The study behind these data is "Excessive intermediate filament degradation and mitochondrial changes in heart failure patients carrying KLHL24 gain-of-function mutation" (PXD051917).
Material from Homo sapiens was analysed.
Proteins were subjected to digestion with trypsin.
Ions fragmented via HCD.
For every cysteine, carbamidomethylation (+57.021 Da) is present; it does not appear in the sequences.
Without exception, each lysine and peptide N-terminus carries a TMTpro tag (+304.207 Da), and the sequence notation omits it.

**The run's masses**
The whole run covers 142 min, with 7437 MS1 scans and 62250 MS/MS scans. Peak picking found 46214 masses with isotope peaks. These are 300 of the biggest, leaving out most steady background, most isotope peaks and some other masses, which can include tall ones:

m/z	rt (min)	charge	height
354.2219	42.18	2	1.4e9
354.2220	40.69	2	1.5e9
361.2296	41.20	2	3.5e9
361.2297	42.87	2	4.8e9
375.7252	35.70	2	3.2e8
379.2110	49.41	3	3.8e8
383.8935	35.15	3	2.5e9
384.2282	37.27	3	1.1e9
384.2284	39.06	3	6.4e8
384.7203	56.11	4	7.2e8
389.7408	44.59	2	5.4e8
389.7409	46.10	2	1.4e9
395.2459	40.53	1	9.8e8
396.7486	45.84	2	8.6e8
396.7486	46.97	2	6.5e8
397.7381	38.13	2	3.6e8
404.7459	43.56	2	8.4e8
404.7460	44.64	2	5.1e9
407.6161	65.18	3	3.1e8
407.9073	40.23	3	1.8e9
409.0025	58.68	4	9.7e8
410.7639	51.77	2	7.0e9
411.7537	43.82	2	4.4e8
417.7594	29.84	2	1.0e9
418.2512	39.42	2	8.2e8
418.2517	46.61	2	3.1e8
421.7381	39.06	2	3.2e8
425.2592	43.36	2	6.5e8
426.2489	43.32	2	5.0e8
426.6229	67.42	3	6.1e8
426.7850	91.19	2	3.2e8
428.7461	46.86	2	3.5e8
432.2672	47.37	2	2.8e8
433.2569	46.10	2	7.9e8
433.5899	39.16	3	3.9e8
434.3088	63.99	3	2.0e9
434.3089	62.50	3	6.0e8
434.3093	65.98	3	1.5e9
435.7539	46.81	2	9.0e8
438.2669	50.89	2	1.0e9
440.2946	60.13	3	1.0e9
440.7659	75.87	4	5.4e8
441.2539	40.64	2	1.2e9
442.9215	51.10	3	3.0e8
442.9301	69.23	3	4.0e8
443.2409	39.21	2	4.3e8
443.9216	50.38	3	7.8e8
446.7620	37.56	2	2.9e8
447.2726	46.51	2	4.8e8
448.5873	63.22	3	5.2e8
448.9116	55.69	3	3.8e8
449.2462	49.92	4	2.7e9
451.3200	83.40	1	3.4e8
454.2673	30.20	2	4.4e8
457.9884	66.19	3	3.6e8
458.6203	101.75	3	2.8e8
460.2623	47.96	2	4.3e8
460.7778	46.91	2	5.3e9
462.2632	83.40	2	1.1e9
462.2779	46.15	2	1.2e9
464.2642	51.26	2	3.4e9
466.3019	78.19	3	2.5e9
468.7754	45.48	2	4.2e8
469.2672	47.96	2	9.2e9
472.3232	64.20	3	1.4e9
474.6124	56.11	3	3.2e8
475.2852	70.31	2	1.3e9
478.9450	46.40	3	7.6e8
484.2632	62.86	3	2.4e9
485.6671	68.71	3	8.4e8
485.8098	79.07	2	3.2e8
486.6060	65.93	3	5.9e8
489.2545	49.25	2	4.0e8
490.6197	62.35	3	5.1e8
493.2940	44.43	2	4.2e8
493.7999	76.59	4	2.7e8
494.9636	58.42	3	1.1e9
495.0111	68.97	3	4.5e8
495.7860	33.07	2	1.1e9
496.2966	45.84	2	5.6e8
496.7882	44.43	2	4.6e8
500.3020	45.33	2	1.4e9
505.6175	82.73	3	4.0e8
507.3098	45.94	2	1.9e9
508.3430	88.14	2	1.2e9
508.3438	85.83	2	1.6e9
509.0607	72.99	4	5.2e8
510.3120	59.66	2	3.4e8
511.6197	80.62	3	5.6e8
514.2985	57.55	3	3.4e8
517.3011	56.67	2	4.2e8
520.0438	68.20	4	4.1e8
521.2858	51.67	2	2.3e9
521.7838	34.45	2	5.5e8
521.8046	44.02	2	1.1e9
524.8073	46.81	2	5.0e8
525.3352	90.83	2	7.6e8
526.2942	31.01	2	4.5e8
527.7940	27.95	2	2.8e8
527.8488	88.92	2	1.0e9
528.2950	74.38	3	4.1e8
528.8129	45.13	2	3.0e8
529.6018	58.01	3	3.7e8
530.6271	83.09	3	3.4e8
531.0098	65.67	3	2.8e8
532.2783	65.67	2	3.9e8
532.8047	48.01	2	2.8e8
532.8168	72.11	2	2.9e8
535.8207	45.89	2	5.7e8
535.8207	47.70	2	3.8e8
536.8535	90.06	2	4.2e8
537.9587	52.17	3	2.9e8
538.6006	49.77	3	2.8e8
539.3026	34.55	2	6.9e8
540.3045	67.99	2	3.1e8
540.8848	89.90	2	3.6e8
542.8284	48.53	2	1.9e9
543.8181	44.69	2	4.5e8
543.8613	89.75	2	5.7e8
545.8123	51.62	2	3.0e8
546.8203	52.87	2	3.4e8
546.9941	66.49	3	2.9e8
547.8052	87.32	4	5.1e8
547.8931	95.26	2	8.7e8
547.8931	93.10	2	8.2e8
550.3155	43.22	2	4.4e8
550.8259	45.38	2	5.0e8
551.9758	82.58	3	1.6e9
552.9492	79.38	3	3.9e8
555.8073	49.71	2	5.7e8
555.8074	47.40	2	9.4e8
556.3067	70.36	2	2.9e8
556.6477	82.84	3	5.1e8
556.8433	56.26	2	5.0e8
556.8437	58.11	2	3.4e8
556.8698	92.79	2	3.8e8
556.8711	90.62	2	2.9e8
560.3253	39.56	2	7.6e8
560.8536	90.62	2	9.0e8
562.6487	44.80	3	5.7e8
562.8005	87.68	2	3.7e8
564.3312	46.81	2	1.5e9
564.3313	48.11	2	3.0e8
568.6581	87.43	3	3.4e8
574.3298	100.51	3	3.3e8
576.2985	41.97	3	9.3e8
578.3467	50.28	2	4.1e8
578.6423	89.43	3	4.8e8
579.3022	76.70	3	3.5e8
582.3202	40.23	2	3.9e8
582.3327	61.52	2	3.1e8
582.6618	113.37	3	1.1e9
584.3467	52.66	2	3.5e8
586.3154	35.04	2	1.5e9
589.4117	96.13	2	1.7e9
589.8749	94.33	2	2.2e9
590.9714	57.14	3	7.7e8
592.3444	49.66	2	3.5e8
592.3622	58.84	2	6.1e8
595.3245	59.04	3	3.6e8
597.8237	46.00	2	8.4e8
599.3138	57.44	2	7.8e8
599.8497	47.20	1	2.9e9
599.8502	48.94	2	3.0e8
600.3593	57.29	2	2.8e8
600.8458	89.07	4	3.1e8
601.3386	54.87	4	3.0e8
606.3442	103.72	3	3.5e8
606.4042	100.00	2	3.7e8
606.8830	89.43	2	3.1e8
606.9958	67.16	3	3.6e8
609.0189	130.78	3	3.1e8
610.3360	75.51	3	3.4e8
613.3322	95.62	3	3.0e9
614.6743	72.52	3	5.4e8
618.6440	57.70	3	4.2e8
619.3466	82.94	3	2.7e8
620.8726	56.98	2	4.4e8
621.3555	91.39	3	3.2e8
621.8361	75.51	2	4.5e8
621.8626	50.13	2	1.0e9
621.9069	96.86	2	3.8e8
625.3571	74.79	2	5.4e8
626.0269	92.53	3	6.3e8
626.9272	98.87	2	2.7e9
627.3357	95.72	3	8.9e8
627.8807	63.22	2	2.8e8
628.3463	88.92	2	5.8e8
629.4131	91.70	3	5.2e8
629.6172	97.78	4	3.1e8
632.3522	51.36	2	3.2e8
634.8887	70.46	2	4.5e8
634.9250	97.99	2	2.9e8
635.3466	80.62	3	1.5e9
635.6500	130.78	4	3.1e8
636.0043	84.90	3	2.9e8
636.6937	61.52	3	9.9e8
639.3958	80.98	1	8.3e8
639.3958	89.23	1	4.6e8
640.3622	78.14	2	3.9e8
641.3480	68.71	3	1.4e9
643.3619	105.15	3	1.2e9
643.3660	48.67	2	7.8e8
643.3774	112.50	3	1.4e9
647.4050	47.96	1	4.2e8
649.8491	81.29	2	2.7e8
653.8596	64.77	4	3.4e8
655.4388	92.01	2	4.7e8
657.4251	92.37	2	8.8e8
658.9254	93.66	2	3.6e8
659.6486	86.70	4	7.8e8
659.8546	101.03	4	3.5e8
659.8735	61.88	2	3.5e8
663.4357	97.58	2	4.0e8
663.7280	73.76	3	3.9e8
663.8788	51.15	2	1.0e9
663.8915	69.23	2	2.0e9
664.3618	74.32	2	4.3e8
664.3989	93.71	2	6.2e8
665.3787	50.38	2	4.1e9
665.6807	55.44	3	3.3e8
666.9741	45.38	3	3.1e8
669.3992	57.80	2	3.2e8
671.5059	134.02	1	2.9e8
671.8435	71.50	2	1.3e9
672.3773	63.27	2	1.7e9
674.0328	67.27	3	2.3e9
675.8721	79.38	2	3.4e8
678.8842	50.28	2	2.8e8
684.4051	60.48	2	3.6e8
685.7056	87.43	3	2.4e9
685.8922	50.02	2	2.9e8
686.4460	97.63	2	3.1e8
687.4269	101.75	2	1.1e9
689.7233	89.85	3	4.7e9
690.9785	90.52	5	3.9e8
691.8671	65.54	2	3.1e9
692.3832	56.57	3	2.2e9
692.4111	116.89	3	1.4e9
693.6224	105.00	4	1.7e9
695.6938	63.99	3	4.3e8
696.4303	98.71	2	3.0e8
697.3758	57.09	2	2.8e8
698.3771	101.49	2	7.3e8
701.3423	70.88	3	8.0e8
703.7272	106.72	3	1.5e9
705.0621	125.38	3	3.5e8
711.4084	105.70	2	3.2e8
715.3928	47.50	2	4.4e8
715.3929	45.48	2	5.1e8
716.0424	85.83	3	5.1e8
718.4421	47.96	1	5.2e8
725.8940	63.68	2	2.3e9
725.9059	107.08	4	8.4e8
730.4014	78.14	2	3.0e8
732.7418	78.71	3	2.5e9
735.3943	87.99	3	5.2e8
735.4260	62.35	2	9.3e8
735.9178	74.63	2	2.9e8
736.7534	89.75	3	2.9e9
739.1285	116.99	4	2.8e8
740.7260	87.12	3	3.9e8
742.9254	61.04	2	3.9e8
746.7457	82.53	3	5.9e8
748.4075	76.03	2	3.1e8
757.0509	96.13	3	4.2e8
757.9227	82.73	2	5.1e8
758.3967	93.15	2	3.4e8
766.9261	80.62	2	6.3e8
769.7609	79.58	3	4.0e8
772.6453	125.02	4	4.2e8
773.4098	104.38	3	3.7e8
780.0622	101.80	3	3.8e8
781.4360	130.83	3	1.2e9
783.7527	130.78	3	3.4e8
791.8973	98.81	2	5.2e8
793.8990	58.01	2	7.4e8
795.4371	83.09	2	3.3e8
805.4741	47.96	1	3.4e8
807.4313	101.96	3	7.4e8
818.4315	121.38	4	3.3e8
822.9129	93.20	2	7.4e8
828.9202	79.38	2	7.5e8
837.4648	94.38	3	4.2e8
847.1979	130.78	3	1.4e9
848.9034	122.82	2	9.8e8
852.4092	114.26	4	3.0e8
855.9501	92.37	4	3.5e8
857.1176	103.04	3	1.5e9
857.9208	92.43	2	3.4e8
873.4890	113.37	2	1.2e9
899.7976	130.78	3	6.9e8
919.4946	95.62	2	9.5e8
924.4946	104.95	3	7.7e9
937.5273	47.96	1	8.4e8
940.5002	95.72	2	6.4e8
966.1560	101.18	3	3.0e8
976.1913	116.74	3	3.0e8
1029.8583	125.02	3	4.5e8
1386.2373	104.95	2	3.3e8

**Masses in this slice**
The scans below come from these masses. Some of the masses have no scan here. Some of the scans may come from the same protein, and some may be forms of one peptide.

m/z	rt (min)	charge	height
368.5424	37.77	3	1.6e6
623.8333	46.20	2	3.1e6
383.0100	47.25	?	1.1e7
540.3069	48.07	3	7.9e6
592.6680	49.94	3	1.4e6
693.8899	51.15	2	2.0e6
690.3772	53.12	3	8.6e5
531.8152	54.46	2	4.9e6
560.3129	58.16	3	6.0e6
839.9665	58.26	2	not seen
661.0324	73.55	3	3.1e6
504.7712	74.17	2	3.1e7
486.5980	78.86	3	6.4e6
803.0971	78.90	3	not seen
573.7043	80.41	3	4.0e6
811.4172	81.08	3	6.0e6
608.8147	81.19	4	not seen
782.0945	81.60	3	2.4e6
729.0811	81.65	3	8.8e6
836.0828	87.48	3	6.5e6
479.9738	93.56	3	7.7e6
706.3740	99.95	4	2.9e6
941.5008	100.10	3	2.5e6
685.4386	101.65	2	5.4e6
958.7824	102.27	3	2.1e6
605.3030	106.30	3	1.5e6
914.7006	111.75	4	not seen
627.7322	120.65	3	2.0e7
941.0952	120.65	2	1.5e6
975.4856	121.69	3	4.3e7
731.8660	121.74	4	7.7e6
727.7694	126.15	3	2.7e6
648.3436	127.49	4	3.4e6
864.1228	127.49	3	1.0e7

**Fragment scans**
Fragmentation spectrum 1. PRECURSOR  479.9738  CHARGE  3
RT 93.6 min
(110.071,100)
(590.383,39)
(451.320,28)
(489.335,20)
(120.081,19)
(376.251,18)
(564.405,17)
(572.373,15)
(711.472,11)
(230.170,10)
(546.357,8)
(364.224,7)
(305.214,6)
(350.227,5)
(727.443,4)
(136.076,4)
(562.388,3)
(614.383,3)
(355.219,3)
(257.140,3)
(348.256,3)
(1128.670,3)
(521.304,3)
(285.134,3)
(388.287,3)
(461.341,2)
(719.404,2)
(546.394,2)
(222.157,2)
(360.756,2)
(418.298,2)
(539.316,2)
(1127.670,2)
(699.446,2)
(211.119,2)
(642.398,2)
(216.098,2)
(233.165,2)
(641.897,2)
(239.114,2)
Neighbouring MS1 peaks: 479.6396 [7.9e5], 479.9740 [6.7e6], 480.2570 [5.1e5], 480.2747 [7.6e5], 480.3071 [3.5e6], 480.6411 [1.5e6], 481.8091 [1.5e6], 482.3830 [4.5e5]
Marked peaks: imm H (110.071) | imm F (120.081) | int(TH-CO) (211.119) | int(TH) (239.114) | int(HF-CO) (257.140) | int(HF) (285.134) | intact tag (305.214) | a1 (348.256) | b4-H2O++ (355.219) | b4++ (364.224) | b1 (376.251) | y1 (451.320) | a2 (461.341) | b2 (489.335) | y2-H2O (546.394) | a3 (562.388) | y2 (564.405) | b3-H2O (572.373) | b3 (590.383) | a4 (699.446) | y3 (711.472) | b4 (727.443)
Putative peptide: ALTHFLK
Posterior probability: 0.99

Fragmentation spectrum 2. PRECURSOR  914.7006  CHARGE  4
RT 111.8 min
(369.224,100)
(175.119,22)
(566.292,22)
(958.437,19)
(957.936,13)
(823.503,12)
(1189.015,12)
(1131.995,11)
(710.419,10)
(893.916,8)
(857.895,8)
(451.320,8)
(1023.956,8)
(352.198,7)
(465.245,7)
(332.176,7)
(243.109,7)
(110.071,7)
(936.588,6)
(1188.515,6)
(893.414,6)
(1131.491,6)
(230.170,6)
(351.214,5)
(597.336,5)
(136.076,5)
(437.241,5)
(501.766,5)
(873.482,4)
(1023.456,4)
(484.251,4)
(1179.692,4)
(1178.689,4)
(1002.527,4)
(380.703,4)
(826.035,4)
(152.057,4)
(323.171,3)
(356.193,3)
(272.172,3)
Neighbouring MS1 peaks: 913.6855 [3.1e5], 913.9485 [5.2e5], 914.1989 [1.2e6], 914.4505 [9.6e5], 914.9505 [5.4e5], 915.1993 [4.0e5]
Marked peaks: imm H (110.071) | y1 (175.119) | int(NQ) (243.109) | y2 (272.172) | y3-H2O (351.214) | y3-NH3 (352.198) | int(NQL) (356.193) | y3 (369.224) | int(PPIE) (437.241) | b1 (465.245) | y4 (484.251) | b2 (566.292) | y5 (597.336) | y6 (710.419) | y7 (823.503) | b12++ (857.895) | b5 (873.482) | b13++ (893.414) | b13++ M+1 (893.916) | y8 (936.588) | b14++ (957.936) | b14++ M+1 (958.437) | b6 (1002.527) | b15++ (1023.456) | b15++ M+1 (1023.956) | b17++ (1131.491) | b17++ M+1 (1131.995) | y10 (1178.689) | y10 M+1 (1179.692) | b18++ (1188.515) | b18++ M+1 (1189.015)
Putative peptide: CTPPIEASQCHEAEMTDNVNQLLLLDPPR picked at isotope +3
Posterior probability: 0.98

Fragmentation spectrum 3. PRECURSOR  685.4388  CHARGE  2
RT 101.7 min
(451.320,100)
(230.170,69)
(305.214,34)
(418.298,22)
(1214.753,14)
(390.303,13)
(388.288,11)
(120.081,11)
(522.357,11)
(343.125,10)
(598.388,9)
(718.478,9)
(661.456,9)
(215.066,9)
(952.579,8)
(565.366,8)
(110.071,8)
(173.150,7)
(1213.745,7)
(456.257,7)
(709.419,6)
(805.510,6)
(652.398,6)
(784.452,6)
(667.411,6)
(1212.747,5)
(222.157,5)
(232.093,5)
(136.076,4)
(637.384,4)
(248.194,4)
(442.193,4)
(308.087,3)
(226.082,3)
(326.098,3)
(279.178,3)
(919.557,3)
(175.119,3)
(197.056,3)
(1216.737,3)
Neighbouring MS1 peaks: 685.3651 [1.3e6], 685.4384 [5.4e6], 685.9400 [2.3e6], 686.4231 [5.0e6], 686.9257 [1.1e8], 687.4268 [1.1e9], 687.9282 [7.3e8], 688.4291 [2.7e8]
Marked peaks: imm F (120.081) | intact tag (305.214) | a1 (390.303) | b1 (418.298) | y1 (451.320) | b2 (565.366) | b3 (652.398) | y3 (661.456) | b4 (709.419) | y4 (718.478) | y5 (805.510) | b6 (919.557) | y6 (952.579)
Putative peptide: IFSGPLK
Posterior probability: 0.99

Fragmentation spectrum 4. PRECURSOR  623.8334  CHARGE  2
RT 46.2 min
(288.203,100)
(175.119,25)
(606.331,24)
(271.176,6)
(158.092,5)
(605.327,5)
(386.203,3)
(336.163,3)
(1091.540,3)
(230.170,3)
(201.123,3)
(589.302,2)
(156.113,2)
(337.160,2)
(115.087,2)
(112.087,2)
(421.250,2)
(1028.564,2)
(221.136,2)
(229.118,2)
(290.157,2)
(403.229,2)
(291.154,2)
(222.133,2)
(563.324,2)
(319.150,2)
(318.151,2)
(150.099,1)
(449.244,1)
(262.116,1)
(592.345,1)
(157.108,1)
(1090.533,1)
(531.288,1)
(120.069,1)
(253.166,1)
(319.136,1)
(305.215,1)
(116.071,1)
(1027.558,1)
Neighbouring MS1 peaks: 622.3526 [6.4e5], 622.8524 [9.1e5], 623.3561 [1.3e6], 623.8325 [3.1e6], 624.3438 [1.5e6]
Marked peaks: no ion series assigned
Putative peptide: none found

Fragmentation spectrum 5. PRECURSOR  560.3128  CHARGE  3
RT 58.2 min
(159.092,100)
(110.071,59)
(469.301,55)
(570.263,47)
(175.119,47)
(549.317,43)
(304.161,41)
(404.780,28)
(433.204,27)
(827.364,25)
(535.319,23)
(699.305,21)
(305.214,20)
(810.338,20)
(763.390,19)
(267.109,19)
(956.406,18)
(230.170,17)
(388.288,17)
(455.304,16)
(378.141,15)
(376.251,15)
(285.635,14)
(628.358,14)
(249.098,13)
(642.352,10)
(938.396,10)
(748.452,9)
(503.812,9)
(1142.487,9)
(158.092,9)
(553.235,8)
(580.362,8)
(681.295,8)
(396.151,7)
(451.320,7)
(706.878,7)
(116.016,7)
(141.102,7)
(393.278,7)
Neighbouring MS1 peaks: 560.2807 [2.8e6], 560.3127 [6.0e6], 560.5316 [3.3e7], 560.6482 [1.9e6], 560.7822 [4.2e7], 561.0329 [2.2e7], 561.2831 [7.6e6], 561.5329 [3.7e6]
Marked peaks: intact tag (305.214) | y1 (451.320) | y2 (580.362) | y4 (748.452) | b5 (763.390)
Putative peptide: SAQDGPAPAEK
Posterior probability: 0.90
Looks chimeric with: AKECWEQEHEER/4 at m/z 560.53, with y1 (175.119) | y2 (304.161) | y3 (433.204) | y4 (570.263) | y5 (699.305) | y6 (827.364) | y7 (956.406) | y8 (1142.487)

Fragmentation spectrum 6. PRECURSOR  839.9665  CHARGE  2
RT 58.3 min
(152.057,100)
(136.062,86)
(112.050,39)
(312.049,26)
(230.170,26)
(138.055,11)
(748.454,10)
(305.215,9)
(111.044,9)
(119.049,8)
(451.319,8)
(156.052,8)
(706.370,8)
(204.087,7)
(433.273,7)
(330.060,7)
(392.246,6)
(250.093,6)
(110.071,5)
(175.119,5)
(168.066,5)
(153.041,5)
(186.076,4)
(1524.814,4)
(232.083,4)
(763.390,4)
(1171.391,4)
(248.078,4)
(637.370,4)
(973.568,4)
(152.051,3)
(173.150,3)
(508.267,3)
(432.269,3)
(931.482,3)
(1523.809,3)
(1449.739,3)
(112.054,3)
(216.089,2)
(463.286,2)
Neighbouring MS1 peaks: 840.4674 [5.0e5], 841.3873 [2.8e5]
The same neutral mass as scan 5, at another charge and at about the same time. The peaks in common include that scan's b5, y1 and y4.
Marked peaks: intact tag (305.215) | b1 (392.246) | y1 (451.319) | b2 (463.286) | b4 (706.370) | y4 (748.454) | b5 (763.390) | b7 (931.482) | y7 (973.568)
Putative peptide: SAQDGPAPAEK
Posterior probability: 0.90

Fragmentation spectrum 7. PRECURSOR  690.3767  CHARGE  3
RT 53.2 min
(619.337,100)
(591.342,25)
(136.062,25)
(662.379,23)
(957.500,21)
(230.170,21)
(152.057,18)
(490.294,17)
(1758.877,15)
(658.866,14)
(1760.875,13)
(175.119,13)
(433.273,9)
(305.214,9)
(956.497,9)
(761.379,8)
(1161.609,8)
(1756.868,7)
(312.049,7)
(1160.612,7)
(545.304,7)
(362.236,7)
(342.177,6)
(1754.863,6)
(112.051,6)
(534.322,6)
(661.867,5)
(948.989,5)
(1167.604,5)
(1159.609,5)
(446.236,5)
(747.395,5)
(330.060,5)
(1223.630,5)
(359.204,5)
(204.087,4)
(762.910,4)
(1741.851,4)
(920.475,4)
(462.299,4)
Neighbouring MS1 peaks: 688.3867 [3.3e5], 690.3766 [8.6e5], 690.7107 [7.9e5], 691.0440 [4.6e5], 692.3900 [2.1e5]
Marked peaks: y1 (175.119) | intact tag (305.214) | y3-NH3 (342.177) | y3 (359.204) | b1 (433.273) | y4 (446.236) | y5 (545.304) | y9++ (661.867) | b4 (747.395) | y7 (761.379) | b8++ (762.910)
Putative peptide: QQADKESEVSPSR
Posterior probability: 0.90

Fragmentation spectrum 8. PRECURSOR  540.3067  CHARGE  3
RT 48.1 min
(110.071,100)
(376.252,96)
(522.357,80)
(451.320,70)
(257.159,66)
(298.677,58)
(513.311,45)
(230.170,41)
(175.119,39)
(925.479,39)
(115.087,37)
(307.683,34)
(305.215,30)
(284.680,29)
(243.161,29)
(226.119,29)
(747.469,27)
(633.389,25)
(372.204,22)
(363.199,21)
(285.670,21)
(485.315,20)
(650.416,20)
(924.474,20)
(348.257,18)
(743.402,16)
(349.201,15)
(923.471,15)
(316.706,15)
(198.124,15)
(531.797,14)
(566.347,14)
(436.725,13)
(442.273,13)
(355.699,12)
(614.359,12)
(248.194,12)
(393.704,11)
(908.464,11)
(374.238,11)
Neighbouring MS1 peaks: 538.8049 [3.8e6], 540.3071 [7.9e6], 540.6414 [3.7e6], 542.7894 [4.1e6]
Marked peaks: imm H (110.071) | int(PQ-CO) (198.124) | int(PQ) (226.119) | b2++ (257.159) | b3-H2O++ (298.677) | intact tag (305.215) | b3++ (307.683) | a1 (348.257) | b4-H2O++ (363.199) | b4++ (372.204) | y4++ (374.238) | b1 (376.252) | b5++ (436.725) | y1 (451.320) | a2 (485.315) | b2 (513.311) | y2 (522.357) | b3 (614.359) | y3-NH3 (633.389) | y3 (650.416) | b4 (743.402) | y4 (747.469)
Putative peptide: AHTEEPQAK
Posterior probability: 0.99

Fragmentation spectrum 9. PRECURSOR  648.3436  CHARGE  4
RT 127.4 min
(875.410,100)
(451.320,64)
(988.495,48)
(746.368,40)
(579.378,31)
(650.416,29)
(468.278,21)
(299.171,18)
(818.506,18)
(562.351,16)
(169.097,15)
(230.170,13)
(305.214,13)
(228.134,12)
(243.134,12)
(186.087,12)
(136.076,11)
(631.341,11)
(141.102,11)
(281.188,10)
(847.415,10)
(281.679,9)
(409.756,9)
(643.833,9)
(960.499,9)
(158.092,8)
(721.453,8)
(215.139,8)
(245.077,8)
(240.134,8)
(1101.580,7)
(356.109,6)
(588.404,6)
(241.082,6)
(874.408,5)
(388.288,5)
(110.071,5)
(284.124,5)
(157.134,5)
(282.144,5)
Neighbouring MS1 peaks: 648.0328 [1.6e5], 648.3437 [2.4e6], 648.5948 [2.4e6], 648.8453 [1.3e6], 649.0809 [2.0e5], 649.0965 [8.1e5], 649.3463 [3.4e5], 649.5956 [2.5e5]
Marked peaks: imm Y (136.076) | int(PA-CO) (141.102) | int(NA-CO) (158.092) | int(PA) (169.097) | int(NA) (186.087) | int(EI-CO) (215.139) | int(IN) (228.134) | int(PAA) (240.134) | int(EI) (243.134) | int(DE) (245.077) | y2-NH3++ (281.679) | int(DPA) (284.124) | int(INA) (299.171) | intact tag (305.214) | y5++ (409.756) | y1 (451.320) | b1 (468.278) | y2-NH3 (562.351) | y2 (579.378) | b2 (631.341) | y3 (650.416) | y4 (721.453) | b3 (746.368) | y5 (818.506) | a4 (847.415) | b4 (875.410) | a5 (960.499) | b5 (988.495) | b6 (1101.580)
Putative peptide: YYDEIINALEEDPAAQK
Posterior probability: 0.99

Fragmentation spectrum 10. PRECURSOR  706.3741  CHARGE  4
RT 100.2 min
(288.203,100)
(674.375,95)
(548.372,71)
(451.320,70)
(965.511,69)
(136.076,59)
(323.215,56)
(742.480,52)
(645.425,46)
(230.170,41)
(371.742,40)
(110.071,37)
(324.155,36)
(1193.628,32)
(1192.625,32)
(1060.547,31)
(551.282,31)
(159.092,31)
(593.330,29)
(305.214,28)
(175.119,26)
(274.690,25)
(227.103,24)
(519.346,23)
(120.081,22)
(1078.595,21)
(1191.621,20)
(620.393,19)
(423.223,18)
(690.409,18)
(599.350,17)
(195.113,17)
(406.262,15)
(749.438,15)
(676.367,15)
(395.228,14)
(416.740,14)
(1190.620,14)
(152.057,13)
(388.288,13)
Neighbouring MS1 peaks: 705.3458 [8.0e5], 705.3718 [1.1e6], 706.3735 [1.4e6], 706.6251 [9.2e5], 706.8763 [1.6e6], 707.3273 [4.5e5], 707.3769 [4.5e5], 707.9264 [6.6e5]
Marked peaks: imm Y (136.076) | int(PP) (195.113) | int(EP) (227.103) | y2++ (274.690) | intact tag (305.214) | y3++ (323.215) | int(EPP) (324.155) | y4++ (371.742) | b1 (406.262) | int(PPEV) (423.223) | y1 (451.320) | b2 (519.346) | y2 (548.372) | int(PPEVQ) (551.282) | b3 (620.393) | y3 (645.425) | y4 (742.480) | b4 (749.438) | b6 (965.511) | b7 (1078.595)
Putative peptide: TLTETDLYCEPPEVQPPPK
Posterior probability: 0.99

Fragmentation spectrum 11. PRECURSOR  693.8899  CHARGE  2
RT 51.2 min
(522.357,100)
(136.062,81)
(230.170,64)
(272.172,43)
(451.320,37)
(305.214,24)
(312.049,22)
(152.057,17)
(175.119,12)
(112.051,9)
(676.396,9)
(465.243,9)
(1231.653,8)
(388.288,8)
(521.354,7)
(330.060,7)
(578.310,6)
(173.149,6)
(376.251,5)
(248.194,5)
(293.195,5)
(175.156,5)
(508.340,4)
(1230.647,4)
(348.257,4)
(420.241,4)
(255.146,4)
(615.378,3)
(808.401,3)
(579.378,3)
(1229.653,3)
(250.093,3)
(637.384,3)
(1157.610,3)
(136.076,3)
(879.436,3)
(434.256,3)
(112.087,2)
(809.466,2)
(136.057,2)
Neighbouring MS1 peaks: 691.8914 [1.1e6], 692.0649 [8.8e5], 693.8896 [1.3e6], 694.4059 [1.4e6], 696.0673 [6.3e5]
Marked peaks: intact tag (305.214) | a1 (348.257) | b1 (376.251) | y1 (451.320) | y2 (508.340) | b3 (578.310) | y3 (579.378) | b5 (808.401) | y5 (809.466) | b6 (879.436)
Putative peptide: ASDTEAGK
Posterior probability: 0.90

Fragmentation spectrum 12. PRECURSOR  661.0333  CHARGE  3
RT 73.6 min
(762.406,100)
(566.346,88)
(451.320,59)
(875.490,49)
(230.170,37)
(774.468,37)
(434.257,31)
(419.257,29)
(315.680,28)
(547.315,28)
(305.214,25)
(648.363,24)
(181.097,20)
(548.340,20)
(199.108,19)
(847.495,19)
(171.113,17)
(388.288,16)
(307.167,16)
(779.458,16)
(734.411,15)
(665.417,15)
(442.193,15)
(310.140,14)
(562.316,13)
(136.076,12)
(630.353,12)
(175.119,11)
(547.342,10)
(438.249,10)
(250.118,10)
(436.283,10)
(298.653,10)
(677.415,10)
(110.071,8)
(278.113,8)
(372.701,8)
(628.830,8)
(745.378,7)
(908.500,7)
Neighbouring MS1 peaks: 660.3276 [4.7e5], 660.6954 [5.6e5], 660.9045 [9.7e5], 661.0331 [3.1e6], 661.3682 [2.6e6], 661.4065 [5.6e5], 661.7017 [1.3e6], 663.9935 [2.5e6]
Marked peaks: int(PT-CO) (171.113) | int(PT-H2O) (181.097) | int(PT) (199.108) | intact tag (305.214) | b1 (419.257) | int(PTEN) (442.193) | y1 (451.320) | b2 (547.315) | y2-H2O (548.340) | y2 (566.346) | b3-H2O (630.353) | b3 (648.363) | y3 (665.417) | a4 (734.411) | b4-NH3 (745.378) | b4 (762.406) | y4 (779.458) | a5 (847.495) | b5 (875.490) | y5 (908.500)
Putative peptide: NQTNLPTENVDK
Posterior probability: 0.99

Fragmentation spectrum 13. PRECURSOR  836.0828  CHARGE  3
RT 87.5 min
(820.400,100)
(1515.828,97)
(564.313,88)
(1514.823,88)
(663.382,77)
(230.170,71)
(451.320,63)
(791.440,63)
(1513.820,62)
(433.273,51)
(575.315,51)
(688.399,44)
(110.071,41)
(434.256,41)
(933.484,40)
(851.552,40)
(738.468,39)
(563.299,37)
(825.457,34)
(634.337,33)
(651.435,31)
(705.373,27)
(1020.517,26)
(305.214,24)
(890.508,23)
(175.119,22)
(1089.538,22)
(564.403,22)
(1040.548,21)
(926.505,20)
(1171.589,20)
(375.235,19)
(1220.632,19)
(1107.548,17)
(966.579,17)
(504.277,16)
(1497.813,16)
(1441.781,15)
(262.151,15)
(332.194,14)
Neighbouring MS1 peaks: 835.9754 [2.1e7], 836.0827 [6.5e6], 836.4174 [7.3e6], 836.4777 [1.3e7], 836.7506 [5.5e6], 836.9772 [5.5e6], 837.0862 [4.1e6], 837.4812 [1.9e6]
Marked peaks: imm H (110.071) | y1 (175.119) | y2 (262.151) | intact tag (305.214) | y3 (375.235) | b1 (433.273) | y4 (504.277) | b2 (564.313) | y5 (575.315) | b3 (663.382) | y6 (688.399) | b4 (791.440) | y7 (825.457) | b5 (890.508) | y8 (926.505) | y9 (1040.548) | y10 (1171.589) | b8 (1220.632)
Putative peptide: QMVQVSDQDMNTHLAEISR
Posterior probability: 0.99
Looks chimeric with: EEAADLSSLK/2 at m/z 835.98, with y1 (451.320) | b2 (563.299) | y2 (564.403) | b3 (634.337) | y3 (651.435) | b4 (705.373) | y4 (738.468) | b5 (820.400) | y5 (851.552) | b6 (933.484) | y6 (966.579) | b7 (1020.517) | b8 (1107.548)

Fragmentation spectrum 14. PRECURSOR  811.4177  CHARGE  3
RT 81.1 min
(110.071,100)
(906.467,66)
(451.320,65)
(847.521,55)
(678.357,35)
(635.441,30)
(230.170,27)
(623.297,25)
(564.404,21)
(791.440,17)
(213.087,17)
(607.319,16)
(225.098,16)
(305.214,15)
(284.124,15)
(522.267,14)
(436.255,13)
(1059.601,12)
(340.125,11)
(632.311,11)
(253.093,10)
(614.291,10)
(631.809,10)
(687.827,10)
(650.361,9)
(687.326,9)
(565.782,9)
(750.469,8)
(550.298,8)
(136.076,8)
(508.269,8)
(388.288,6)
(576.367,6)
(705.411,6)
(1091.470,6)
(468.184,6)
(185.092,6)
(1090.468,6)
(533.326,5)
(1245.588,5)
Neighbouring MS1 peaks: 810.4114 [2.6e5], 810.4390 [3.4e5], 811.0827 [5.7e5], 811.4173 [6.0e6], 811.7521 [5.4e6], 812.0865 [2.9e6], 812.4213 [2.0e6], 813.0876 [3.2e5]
Marked peaks: imm H (110.071) | int(PD-CO) (185.092) | int(PD) (213.087) | int(HS) (225.098) | int(DH) (253.093) | int(PDA) (284.124) | intact tag (305.214) | int(DHS) (340.125) | b1 (436.255) | y1 (451.320) | int(HSDQ) (468.184) | b7++ (522.267) | b2 (550.298) | y2 (564.404) | b8++ (565.782) | b3 (607.319) | b9-H2O++ (614.291) | b9++ (623.297) | y3 (635.441) | a4 (650.361) | b4 (678.357) | b10++ (687.326) | b10++ M+1 (687.827) | y4 (750.469) | b5 (791.440) | y5 (847.521) | b6 (906.467) | y7 (1059.601) | b9 (1245.588)
Putative peptide: MNGALDHSDQPDPDAIK
Posterior probability: 0.99

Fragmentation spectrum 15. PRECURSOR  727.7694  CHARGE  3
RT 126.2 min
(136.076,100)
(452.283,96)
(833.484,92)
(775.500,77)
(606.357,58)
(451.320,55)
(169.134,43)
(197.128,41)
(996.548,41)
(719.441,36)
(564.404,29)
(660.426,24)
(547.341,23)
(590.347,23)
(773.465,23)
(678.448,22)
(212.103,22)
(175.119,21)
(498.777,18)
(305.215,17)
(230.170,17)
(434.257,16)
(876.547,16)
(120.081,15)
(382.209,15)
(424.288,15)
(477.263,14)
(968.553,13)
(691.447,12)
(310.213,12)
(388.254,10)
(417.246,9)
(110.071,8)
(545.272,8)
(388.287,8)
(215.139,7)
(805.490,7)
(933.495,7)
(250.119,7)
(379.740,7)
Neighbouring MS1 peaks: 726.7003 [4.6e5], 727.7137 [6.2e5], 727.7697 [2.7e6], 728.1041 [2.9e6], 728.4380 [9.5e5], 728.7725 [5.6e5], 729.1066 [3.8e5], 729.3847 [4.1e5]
Marked peaks: imm F (120.081) | imm Y (136.076) | int(PV-CO) (169.134) | int(PV) (197.128) | int(PN) (212.103) | int(LT) (215.139) | intact tag (305.215) | int(PVL) (310.213) | y4-NH3++ (379.740) | int(PGIN) (382.209) | y4++ (388.254) | a1 (424.288) | y1 (451.320) | b1 (452.283) | int(PGINY) (545.272) | y2 (564.404) | b3 (606.357) | y3 (678.448) | a4 (691.447) | b4 (719.441) | y4 (775.500) | a5 (805.490) | b5 (833.484) | y5 (876.547) | a6 (968.553) | b6 (996.548)
Putative peptide: FPGINYPVLTPNLK
Posterior probability: 0.99

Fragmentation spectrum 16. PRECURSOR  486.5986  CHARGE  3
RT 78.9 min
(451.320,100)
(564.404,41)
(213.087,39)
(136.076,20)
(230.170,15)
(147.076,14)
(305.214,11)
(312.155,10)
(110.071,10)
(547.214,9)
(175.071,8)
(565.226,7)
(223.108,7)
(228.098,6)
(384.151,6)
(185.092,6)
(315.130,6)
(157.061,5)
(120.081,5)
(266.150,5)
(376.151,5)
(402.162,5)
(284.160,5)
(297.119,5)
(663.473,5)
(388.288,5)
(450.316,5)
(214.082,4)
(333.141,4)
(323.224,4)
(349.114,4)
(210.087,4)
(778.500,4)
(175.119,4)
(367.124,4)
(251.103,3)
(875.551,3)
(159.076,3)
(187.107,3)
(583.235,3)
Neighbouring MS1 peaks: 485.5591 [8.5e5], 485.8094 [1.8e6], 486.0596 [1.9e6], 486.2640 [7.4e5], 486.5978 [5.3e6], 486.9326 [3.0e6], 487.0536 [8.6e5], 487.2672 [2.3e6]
Marked peaks: no ion series assigned
Putative peptide: no confident match

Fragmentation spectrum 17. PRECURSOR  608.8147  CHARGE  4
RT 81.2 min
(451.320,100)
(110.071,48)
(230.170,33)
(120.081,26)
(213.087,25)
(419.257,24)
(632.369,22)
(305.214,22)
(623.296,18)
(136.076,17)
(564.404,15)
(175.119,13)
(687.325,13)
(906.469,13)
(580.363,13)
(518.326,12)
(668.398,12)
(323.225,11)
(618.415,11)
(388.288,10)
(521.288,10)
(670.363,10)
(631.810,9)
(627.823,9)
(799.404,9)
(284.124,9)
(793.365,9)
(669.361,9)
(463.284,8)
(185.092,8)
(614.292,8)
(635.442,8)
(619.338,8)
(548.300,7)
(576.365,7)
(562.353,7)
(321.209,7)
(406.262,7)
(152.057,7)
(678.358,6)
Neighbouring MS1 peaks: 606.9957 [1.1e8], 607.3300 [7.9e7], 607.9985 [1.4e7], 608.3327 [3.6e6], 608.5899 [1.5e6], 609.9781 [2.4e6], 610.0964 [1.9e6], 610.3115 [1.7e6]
Same neutral mass as scan 14, at another charge and at about the same time. Recurring here: that scan's b4, b6, b9++, b10++, y1, y2 and y3.
Marked peaks: imm H (110.071) | int(PD-CO) (185.092) | int(PD) (213.087) | int(PDA) (284.124) | intact tag (305.214) | y1 (451.320) | y2 (564.404) | b9-H2O++ (614.292) | y3-NH3 (618.415) | b9++ (623.296) | y3 (635.442) | b4 (678.358) | b10++ (687.325) | b12++ (793.365) | b6 (906.469)
Putative peptide: MNGALDHSDQPDPDAIK
Posterior probability: 0.98

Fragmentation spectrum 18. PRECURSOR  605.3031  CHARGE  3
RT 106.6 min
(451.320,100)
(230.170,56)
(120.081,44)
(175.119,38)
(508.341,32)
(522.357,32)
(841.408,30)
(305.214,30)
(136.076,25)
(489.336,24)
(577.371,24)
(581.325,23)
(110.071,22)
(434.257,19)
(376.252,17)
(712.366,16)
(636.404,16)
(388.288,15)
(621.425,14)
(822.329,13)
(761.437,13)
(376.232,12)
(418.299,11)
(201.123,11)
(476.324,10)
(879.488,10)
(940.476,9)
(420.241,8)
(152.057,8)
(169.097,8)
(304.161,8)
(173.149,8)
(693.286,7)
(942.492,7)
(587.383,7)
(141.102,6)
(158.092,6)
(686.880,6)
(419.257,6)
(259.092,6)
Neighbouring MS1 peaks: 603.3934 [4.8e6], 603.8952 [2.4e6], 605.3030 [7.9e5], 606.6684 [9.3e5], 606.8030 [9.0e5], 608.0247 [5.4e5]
Marked peaks: imm F (120.081) | y1-NH3 (158.092) | y1 (175.119) | y2 (304.161) | intact tag (305.214) | b1 (376.252) | b2 (489.336) | b3 (636.404) | y5 (693.286) | y6 (822.329) | b6 (879.488)
Putative peptide: ALFAGDIEEMEER
Posterior probability: 0.99

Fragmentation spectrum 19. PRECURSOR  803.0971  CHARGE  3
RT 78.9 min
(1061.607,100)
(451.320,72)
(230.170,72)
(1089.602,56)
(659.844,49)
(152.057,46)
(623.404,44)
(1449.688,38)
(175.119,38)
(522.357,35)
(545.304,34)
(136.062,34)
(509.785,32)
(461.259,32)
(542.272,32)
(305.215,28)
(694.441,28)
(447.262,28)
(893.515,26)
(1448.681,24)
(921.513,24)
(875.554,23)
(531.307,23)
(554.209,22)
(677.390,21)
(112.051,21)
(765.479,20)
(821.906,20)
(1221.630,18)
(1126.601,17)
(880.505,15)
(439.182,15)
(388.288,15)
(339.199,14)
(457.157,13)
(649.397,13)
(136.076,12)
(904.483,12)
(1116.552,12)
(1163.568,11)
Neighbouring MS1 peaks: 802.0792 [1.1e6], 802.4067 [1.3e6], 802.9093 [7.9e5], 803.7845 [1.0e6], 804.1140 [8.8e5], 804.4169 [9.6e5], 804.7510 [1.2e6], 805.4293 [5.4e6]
Marked peaks: intact tag (305.215) | b3++ (339.199) | int(PPED) (439.182) | y1 (451.320) | int(PEDD) (457.157) | b5++ (461.259) | b6++ (509.785) | y2 (522.357) | b7++ (545.304) | int(PPEDD) (554.209) | y3 (623.404) | a3 (649.397) | y10++ (659.844) | b3 (677.390) | y4 (694.441) | y5 (765.479) | b12++ (821.906) | y6 (880.505) | a5 (893.515) | b5-NH3 (904.483) | b5 (921.513) | a7 (1061.607) | b7 (1089.602) | y9 (1221.630)
Putative peptide: RSEPFPAPPEDDAATAK
Posterior probability: 0.99

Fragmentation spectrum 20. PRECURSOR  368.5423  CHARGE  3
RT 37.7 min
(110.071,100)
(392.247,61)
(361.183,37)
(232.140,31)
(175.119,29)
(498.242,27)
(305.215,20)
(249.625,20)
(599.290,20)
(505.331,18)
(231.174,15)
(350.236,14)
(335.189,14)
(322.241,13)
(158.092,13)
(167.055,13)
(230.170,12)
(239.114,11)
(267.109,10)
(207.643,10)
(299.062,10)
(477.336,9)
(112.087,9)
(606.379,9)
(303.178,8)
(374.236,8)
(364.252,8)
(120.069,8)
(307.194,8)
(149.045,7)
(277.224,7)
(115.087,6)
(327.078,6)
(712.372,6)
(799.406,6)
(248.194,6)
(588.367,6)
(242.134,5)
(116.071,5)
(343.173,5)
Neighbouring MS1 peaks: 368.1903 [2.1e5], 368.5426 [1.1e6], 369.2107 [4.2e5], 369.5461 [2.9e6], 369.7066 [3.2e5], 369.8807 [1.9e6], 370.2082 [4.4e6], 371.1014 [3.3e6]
Marked peaks: imm H (110.071) | imm R-NH3 (112.087) | y1-NH3 (158.092) | y1 (175.119) | y2 (232.140) | int(TH) (239.114) | y4++ (249.625) | int(HE) (267.109) | intact tag (305.215) | y3-H2O (343.173) | y3 (361.183) | a1 (364.252) | b1 (392.247) | a2 (477.336) | y4 (498.242) | b2 (505.331) | b3-H2O (588.367) | y5 (599.290) | b3 (606.379) | y6 (712.372)
Putative peptide: SITHEGR
Posterior probability: 0.99

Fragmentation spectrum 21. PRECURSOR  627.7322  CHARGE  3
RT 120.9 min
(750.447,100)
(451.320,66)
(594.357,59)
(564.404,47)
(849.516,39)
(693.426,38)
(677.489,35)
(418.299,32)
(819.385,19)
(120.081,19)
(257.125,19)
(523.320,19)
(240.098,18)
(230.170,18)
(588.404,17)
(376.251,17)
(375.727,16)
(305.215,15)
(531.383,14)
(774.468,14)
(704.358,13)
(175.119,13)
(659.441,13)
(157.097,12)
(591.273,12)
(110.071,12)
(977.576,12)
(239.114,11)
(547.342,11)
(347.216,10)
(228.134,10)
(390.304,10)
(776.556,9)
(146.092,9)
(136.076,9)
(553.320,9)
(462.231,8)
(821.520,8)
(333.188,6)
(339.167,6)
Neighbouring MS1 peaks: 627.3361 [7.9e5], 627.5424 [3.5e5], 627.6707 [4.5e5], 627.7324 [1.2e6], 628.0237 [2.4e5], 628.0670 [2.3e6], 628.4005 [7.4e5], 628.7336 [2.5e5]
Marked peaks: imm F (120.081) | int(VG) (157.097) | int(VQ) (228.134) | int(QQ) (257.125) | intact tag (305.215) | b1 (376.251) | y1 (451.320) | b2 (523.320) | y2 (564.404) | b3 (594.357) | y3 (677.489) | b4 (693.426) | b5 (750.447) | y4 (776.556) | a6 (821.520) | b6 (849.516) | b7 (977.576)
Putative peptide: AFAVGVQQVLLK
Posterior probability: 0.99
Looks chimeric with: ILGADTSVDLEETGR/3 at m/z 627.34, with y1 (175.119) | y3 (333.188) | y4 (462.231) | b2 (531.383) | b3 (588.404) | y5 (591.273) | b4 (659.441) | y6 (704.358) | b5 (774.468) | y7 (819.385)

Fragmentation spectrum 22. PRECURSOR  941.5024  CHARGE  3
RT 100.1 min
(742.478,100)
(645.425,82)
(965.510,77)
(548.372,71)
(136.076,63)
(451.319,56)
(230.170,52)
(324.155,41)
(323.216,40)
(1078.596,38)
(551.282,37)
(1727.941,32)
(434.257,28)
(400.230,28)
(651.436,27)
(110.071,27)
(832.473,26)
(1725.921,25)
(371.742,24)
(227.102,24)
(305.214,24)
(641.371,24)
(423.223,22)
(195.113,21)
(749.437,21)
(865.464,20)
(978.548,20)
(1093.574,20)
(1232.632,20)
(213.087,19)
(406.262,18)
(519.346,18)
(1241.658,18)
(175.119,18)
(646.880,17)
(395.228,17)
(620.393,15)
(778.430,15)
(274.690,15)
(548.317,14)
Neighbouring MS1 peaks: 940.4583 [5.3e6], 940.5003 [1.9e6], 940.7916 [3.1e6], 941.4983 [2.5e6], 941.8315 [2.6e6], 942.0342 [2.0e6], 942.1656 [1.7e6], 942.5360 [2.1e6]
The same neutral mass as scan 10, at another charge and at about the same time. Recurring here: scan 10's b7, y1, y2, y2++, y3, y3++, y4 and y4++.
Marked peaks: imm Y (136.076) | int(PP) (195.113) | int(EP) (227.102) | y2++ (274.690) | intact tag (305.214) | y3++ (323.216) | int(EPP) (324.155) | y4++ (371.742) | b1 (406.262) | int(PPEV) (423.223) | y1 (451.319) | b2 (519.346) | y2 (548.372) | int(PPEVQ) (551.282) | b3 (620.393) | y3 (645.425) | y9++ (646.880) | y4 (742.478) | b4 (749.437) | b5-H2O (832.473) | b6 (965.510) | b7 (1078.596) | b8 (1241.658)
Putative peptide: TLTETDLYCEPPEVQPPPK
Posterior probability: 0.90

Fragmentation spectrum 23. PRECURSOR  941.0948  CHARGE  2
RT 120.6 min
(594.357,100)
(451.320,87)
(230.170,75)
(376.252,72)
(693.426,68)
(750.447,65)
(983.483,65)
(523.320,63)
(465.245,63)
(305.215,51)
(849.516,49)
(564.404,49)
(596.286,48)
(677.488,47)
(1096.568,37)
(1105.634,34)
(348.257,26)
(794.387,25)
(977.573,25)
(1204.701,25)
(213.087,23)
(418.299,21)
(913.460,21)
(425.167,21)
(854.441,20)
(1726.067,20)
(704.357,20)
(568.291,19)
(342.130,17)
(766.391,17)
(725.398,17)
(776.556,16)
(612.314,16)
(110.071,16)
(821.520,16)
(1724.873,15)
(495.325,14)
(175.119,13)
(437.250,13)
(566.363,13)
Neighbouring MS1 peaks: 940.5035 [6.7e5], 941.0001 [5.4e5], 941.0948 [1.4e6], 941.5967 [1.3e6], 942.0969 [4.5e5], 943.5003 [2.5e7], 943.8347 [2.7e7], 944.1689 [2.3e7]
The same neutral mass as scan 21, in a different charge state and at about the same time. The peaks in common include that scan's b4, b5, b6, b7, y1, y2, y3 and y4.
Marked peaks: intact tag (305.215) | a1 (348.257) | b1 (376.252) | y1 (451.320) | a2 (495.325) | b2 (523.320) | y2 (564.404) | a3 (566.363) | b3 (594.357) | y3 (677.488) | b4 (693.426) | b5 (750.447) | y4 (776.556) | a6 (821.520) | b6 (849.516) | b7 (977.573) | b8 (1105.634) | b9 (1204.701)
Putative peptide: AFAVGVQQVLLK
Posterior probability: 0.99

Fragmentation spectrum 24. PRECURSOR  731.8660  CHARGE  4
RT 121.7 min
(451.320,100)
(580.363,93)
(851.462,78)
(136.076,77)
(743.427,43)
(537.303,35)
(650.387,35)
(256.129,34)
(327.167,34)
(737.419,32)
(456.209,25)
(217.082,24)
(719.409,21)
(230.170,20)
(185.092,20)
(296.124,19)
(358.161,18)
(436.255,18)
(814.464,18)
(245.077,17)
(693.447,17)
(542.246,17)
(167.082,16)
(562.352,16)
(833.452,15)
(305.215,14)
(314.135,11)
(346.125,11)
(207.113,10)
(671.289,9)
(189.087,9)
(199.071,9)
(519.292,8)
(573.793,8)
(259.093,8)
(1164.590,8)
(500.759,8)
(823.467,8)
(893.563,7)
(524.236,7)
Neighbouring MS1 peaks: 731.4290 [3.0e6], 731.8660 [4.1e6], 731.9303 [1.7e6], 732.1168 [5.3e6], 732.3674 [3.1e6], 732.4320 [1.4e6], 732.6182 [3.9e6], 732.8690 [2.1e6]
Marked peaks: imm Y (136.076) | int(PS-H2O) (167.082) | int(PS) (185.092) | int(SE-CO) (189.087) | int(SE-H2O) (199.071) | int(SE) (217.082) | int(DE) (245.077) | int(EE) (259.093) | int(PSE-H2O) (296.124) | intact tag (305.215) | int(PSE) (314.135) | int(SEE) (346.125) | int(ELD) (358.161) | b1 (436.255) | y1 (451.320) | b2-H2O (519.292) | b2 (537.303) | int(PSELD) (542.246) | y2-H2O (562.352) | y2 (580.363) | b3 (650.387) | int(PSELDE) (671.289) | b4-H2O (719.409) | b4 (737.419) | y3 (743.427) | y4 (814.464) | a5 (823.467) | b5-H2O (833.452) | b5 (851.462) | b8 (1164.590)
Putative peptide: MTLSNPSELDELMSEEAYEK
Posterior probability: 0.99

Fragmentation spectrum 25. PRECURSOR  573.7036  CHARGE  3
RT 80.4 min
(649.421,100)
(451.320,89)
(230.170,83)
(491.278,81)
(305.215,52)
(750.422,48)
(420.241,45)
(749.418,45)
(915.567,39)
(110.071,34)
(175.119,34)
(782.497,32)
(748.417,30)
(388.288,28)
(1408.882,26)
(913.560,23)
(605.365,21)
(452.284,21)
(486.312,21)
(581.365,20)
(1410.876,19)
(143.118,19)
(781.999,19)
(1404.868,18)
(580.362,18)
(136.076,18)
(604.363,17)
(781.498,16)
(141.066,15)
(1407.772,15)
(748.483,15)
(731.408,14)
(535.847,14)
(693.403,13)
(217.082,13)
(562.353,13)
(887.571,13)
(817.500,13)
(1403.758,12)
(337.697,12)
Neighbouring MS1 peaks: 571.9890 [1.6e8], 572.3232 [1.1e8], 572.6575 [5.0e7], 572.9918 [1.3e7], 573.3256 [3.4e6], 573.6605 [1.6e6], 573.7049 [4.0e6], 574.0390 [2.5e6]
Marked peaks: intact tag (305.215) | y1 (451.320) | b1 (452.284) | b3++ (486.312) | b4++ (535.847) | y3 (649.421) | y4 (748.483)
Putative peptide: FSKVPTK
Posterior probability: 0.98

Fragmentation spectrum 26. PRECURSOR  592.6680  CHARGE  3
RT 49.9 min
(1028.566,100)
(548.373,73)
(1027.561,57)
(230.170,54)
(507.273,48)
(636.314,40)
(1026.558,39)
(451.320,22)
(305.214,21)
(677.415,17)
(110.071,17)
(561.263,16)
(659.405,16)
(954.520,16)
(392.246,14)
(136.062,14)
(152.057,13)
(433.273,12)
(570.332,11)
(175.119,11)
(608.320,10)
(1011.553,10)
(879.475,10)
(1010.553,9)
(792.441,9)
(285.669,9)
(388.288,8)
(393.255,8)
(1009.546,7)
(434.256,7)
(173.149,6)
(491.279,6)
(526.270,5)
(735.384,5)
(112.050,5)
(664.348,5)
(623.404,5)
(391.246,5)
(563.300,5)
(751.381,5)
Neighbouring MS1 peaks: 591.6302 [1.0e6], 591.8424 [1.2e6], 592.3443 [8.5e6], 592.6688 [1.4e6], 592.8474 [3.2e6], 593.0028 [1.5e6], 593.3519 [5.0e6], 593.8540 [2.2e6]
Marked peaks: imm H (110.071) | b2++ (285.669) | intact tag (305.214) | b1 (433.273) | y1 (451.320) | b6-H2O++ (526.270) | b2 (570.332)
Putative peptide: QHLEQEQQK
Posterior probability: 0.90

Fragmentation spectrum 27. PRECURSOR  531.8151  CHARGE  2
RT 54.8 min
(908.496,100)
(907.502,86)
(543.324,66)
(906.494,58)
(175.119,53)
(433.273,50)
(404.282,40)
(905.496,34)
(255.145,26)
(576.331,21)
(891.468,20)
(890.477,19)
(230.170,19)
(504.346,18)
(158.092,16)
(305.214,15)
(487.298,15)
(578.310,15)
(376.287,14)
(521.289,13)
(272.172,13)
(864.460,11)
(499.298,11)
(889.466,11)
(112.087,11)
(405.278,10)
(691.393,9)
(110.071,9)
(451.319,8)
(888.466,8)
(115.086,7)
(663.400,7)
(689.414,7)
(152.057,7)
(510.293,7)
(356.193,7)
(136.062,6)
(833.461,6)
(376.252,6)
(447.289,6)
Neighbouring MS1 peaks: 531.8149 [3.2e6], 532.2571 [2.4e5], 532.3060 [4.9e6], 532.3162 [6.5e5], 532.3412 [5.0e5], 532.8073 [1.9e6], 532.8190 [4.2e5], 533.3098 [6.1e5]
Marked peaks: imm R-NH3 (112.087) | y1-NH3 (158.092) | y1 (175.119) | intact tag (305.214) | b1 (376.252) | b2 (447.289) | y4 (487.298) | b3 (576.331) | b4 (689.414)
Putative peptide: AAELQAR
Posterior probability: 0.90

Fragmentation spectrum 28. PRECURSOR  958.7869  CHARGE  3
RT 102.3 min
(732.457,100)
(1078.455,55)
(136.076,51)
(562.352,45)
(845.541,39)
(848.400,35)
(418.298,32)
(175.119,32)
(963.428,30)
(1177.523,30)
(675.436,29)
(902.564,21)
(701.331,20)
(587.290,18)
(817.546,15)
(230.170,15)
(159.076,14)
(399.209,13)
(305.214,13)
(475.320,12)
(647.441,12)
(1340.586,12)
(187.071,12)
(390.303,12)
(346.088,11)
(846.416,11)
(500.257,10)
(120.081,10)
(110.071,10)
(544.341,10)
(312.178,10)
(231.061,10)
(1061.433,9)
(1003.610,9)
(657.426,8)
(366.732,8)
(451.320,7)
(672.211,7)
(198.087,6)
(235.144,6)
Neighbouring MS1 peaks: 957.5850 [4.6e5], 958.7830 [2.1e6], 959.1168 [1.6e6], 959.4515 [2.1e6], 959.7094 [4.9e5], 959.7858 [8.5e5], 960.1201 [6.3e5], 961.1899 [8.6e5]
Marked peaks: imm H (110.071) | imm F (120.081) | imm Y (136.076) | int(GT) (159.076) | y1 (175.119) | int(GE) (187.071) | int(DD) (231.061) | intact tag (305.214) | y2 (312.178) | int(DDD) (346.088) | a1 (390.303) | y3 (399.209) | b1 (418.298) | b2 (475.320) | y4 (500.257) | b3-H2O (544.341) | b3 (562.352) | y5 (587.290) | a4 (647.441) | b4-H2O (657.426) | b4 (675.436) | y6 (701.331) | b5 (732.457) | a6 (817.546) | b6 (845.541) | y7 (848.400) | b7 (902.564) | y8 (963.428) | b8 (1003.610) | y9-NH3 (1061.433) | y9 (1078.455) | y10 (1177.523) | y11 (1340.586)
Putative peptide: IGSLGLGTGEDDDYVDDFNSTSHR
Posterior probability: 0.99

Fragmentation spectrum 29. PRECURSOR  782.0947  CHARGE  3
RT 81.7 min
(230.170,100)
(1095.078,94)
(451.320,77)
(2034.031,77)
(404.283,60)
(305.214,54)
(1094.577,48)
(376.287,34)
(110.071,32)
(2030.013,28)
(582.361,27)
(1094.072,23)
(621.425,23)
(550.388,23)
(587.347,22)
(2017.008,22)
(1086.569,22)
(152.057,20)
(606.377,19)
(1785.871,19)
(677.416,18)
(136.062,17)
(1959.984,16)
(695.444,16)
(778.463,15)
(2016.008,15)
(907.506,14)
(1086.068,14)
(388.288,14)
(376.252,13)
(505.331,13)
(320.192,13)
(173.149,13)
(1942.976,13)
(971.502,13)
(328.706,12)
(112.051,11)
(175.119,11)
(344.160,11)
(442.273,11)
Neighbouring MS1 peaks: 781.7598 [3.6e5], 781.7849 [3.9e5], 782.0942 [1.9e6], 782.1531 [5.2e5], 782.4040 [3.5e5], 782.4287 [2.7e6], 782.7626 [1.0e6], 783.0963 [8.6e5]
Marked peaks: intact tag (305.214) | a1 (376.287) | b1 (404.283) | y1 (451.320) | b2 (505.331) | y2 (582.361) | b3 (606.377) | b4 (677.416) | y3 (695.444) | b5 (778.463) | b6 (907.506)
Putative peptide: VTTATEQAEREEIMK
Posterior probability: 0.99

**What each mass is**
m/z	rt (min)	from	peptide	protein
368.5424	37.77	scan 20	SITHEGR	ELAC2
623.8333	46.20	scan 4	unknown	-
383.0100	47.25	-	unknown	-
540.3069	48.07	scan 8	AHTEEPQAK	ELAC2
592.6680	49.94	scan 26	QHLEQEQQK	SDCCAG8
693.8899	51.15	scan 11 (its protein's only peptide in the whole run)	ASDTEAGK	IGSF3 (rests on one peptide)
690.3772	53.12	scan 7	QQADKESEVSPSR	SDCCAG8
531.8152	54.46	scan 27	AAELQAR	PRPF3 (or a close relative)
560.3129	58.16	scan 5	SAQDGPAPAEK	ELAC2
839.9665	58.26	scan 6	SAQDGPAPAEK	ELAC2
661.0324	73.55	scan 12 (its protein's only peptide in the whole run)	NQTNLPTENVDK	TCAF1 (rests on one peptide)
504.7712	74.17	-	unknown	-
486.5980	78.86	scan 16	unknown	-
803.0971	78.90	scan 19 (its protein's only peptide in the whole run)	RSEPFPAPPEDDAATAK	KATNB1 (rests on one peptide)
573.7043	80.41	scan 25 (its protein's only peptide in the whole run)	FSKVPTK	GET3 (rests on one peptide)
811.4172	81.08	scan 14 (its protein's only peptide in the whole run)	MNGALDHSDQPDPDAIK	CELF2 (rests on one peptide)
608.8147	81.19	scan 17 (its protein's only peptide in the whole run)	MNGALDHSDQPDPDAIK	CELF2 (rests on one peptide)
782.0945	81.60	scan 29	VTTATEQAEREEIMK	NUMB
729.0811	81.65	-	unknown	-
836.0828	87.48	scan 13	QMVQVSDQDMNTHLAEISR	PLXNB2
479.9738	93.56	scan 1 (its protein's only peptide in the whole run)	ALTHFLK	SKIC3 (rests on one peptide)
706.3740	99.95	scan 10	TLTETDLYCEPPEVQPPPK	PLXNB2
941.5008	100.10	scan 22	TLTETDLYCEPPEVQPPPK	PLXNB2
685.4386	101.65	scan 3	IFSGPLK	ELAC2
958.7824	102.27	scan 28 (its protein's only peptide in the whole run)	IGSLGLGTGEDDDYVDDFNSTSHR	CEP43 (rests on one peptide)
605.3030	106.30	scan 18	ALFAGDIEEMEER	ELAC2
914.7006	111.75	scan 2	CTPPIEASQCHEAEMTDNVNQLLLLDPPR picked at isotope +3	PLXNB2
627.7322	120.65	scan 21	AFAVGVQQVLLK	IPO7
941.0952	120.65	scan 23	AFAVGVQQVLLK	IPO7
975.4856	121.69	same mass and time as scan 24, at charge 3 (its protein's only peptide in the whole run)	MTLSNPSELDELMSEEAYEK	GCSH (rests on one peptide)
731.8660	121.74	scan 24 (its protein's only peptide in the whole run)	MTLSNPSELDELMSEEAYEK	GCSH (rests on one peptide)
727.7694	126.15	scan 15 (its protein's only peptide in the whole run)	FPGINYPVLTPNLK	HMGCL (rests on one peptide)
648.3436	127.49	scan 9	YYDEIINALEEDPAAQK	PLXNB2
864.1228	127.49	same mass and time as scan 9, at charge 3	YYDEIINALEEDPAAQK	PLXNB2

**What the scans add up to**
- Scans 2, 9, 10, 13 and 22: 4 peptides of Plexin-B2 (PLXNB2, O15031). These scans cover residues 78-106, 1141-1159, 1761-1779 and 1801-1817 of its 1838 residues.
- Scans 3, 5, 6, 8, 18 and 20: 5 peptides of Zinc phosphodiesterase ELAC protein 2 (ELAC2, Q9BQ52). These scans cover residues 153-159, 283-289, 466-476, 769-781 and 813-821 of its 826 residues.
- Scans 7 and 26: 2 peptides of Serologically defined colon cancer antigen 8 (SDCCAG8, Q86SQ7). These scans cover residues 83-95 and 505-513 of its 713 residues.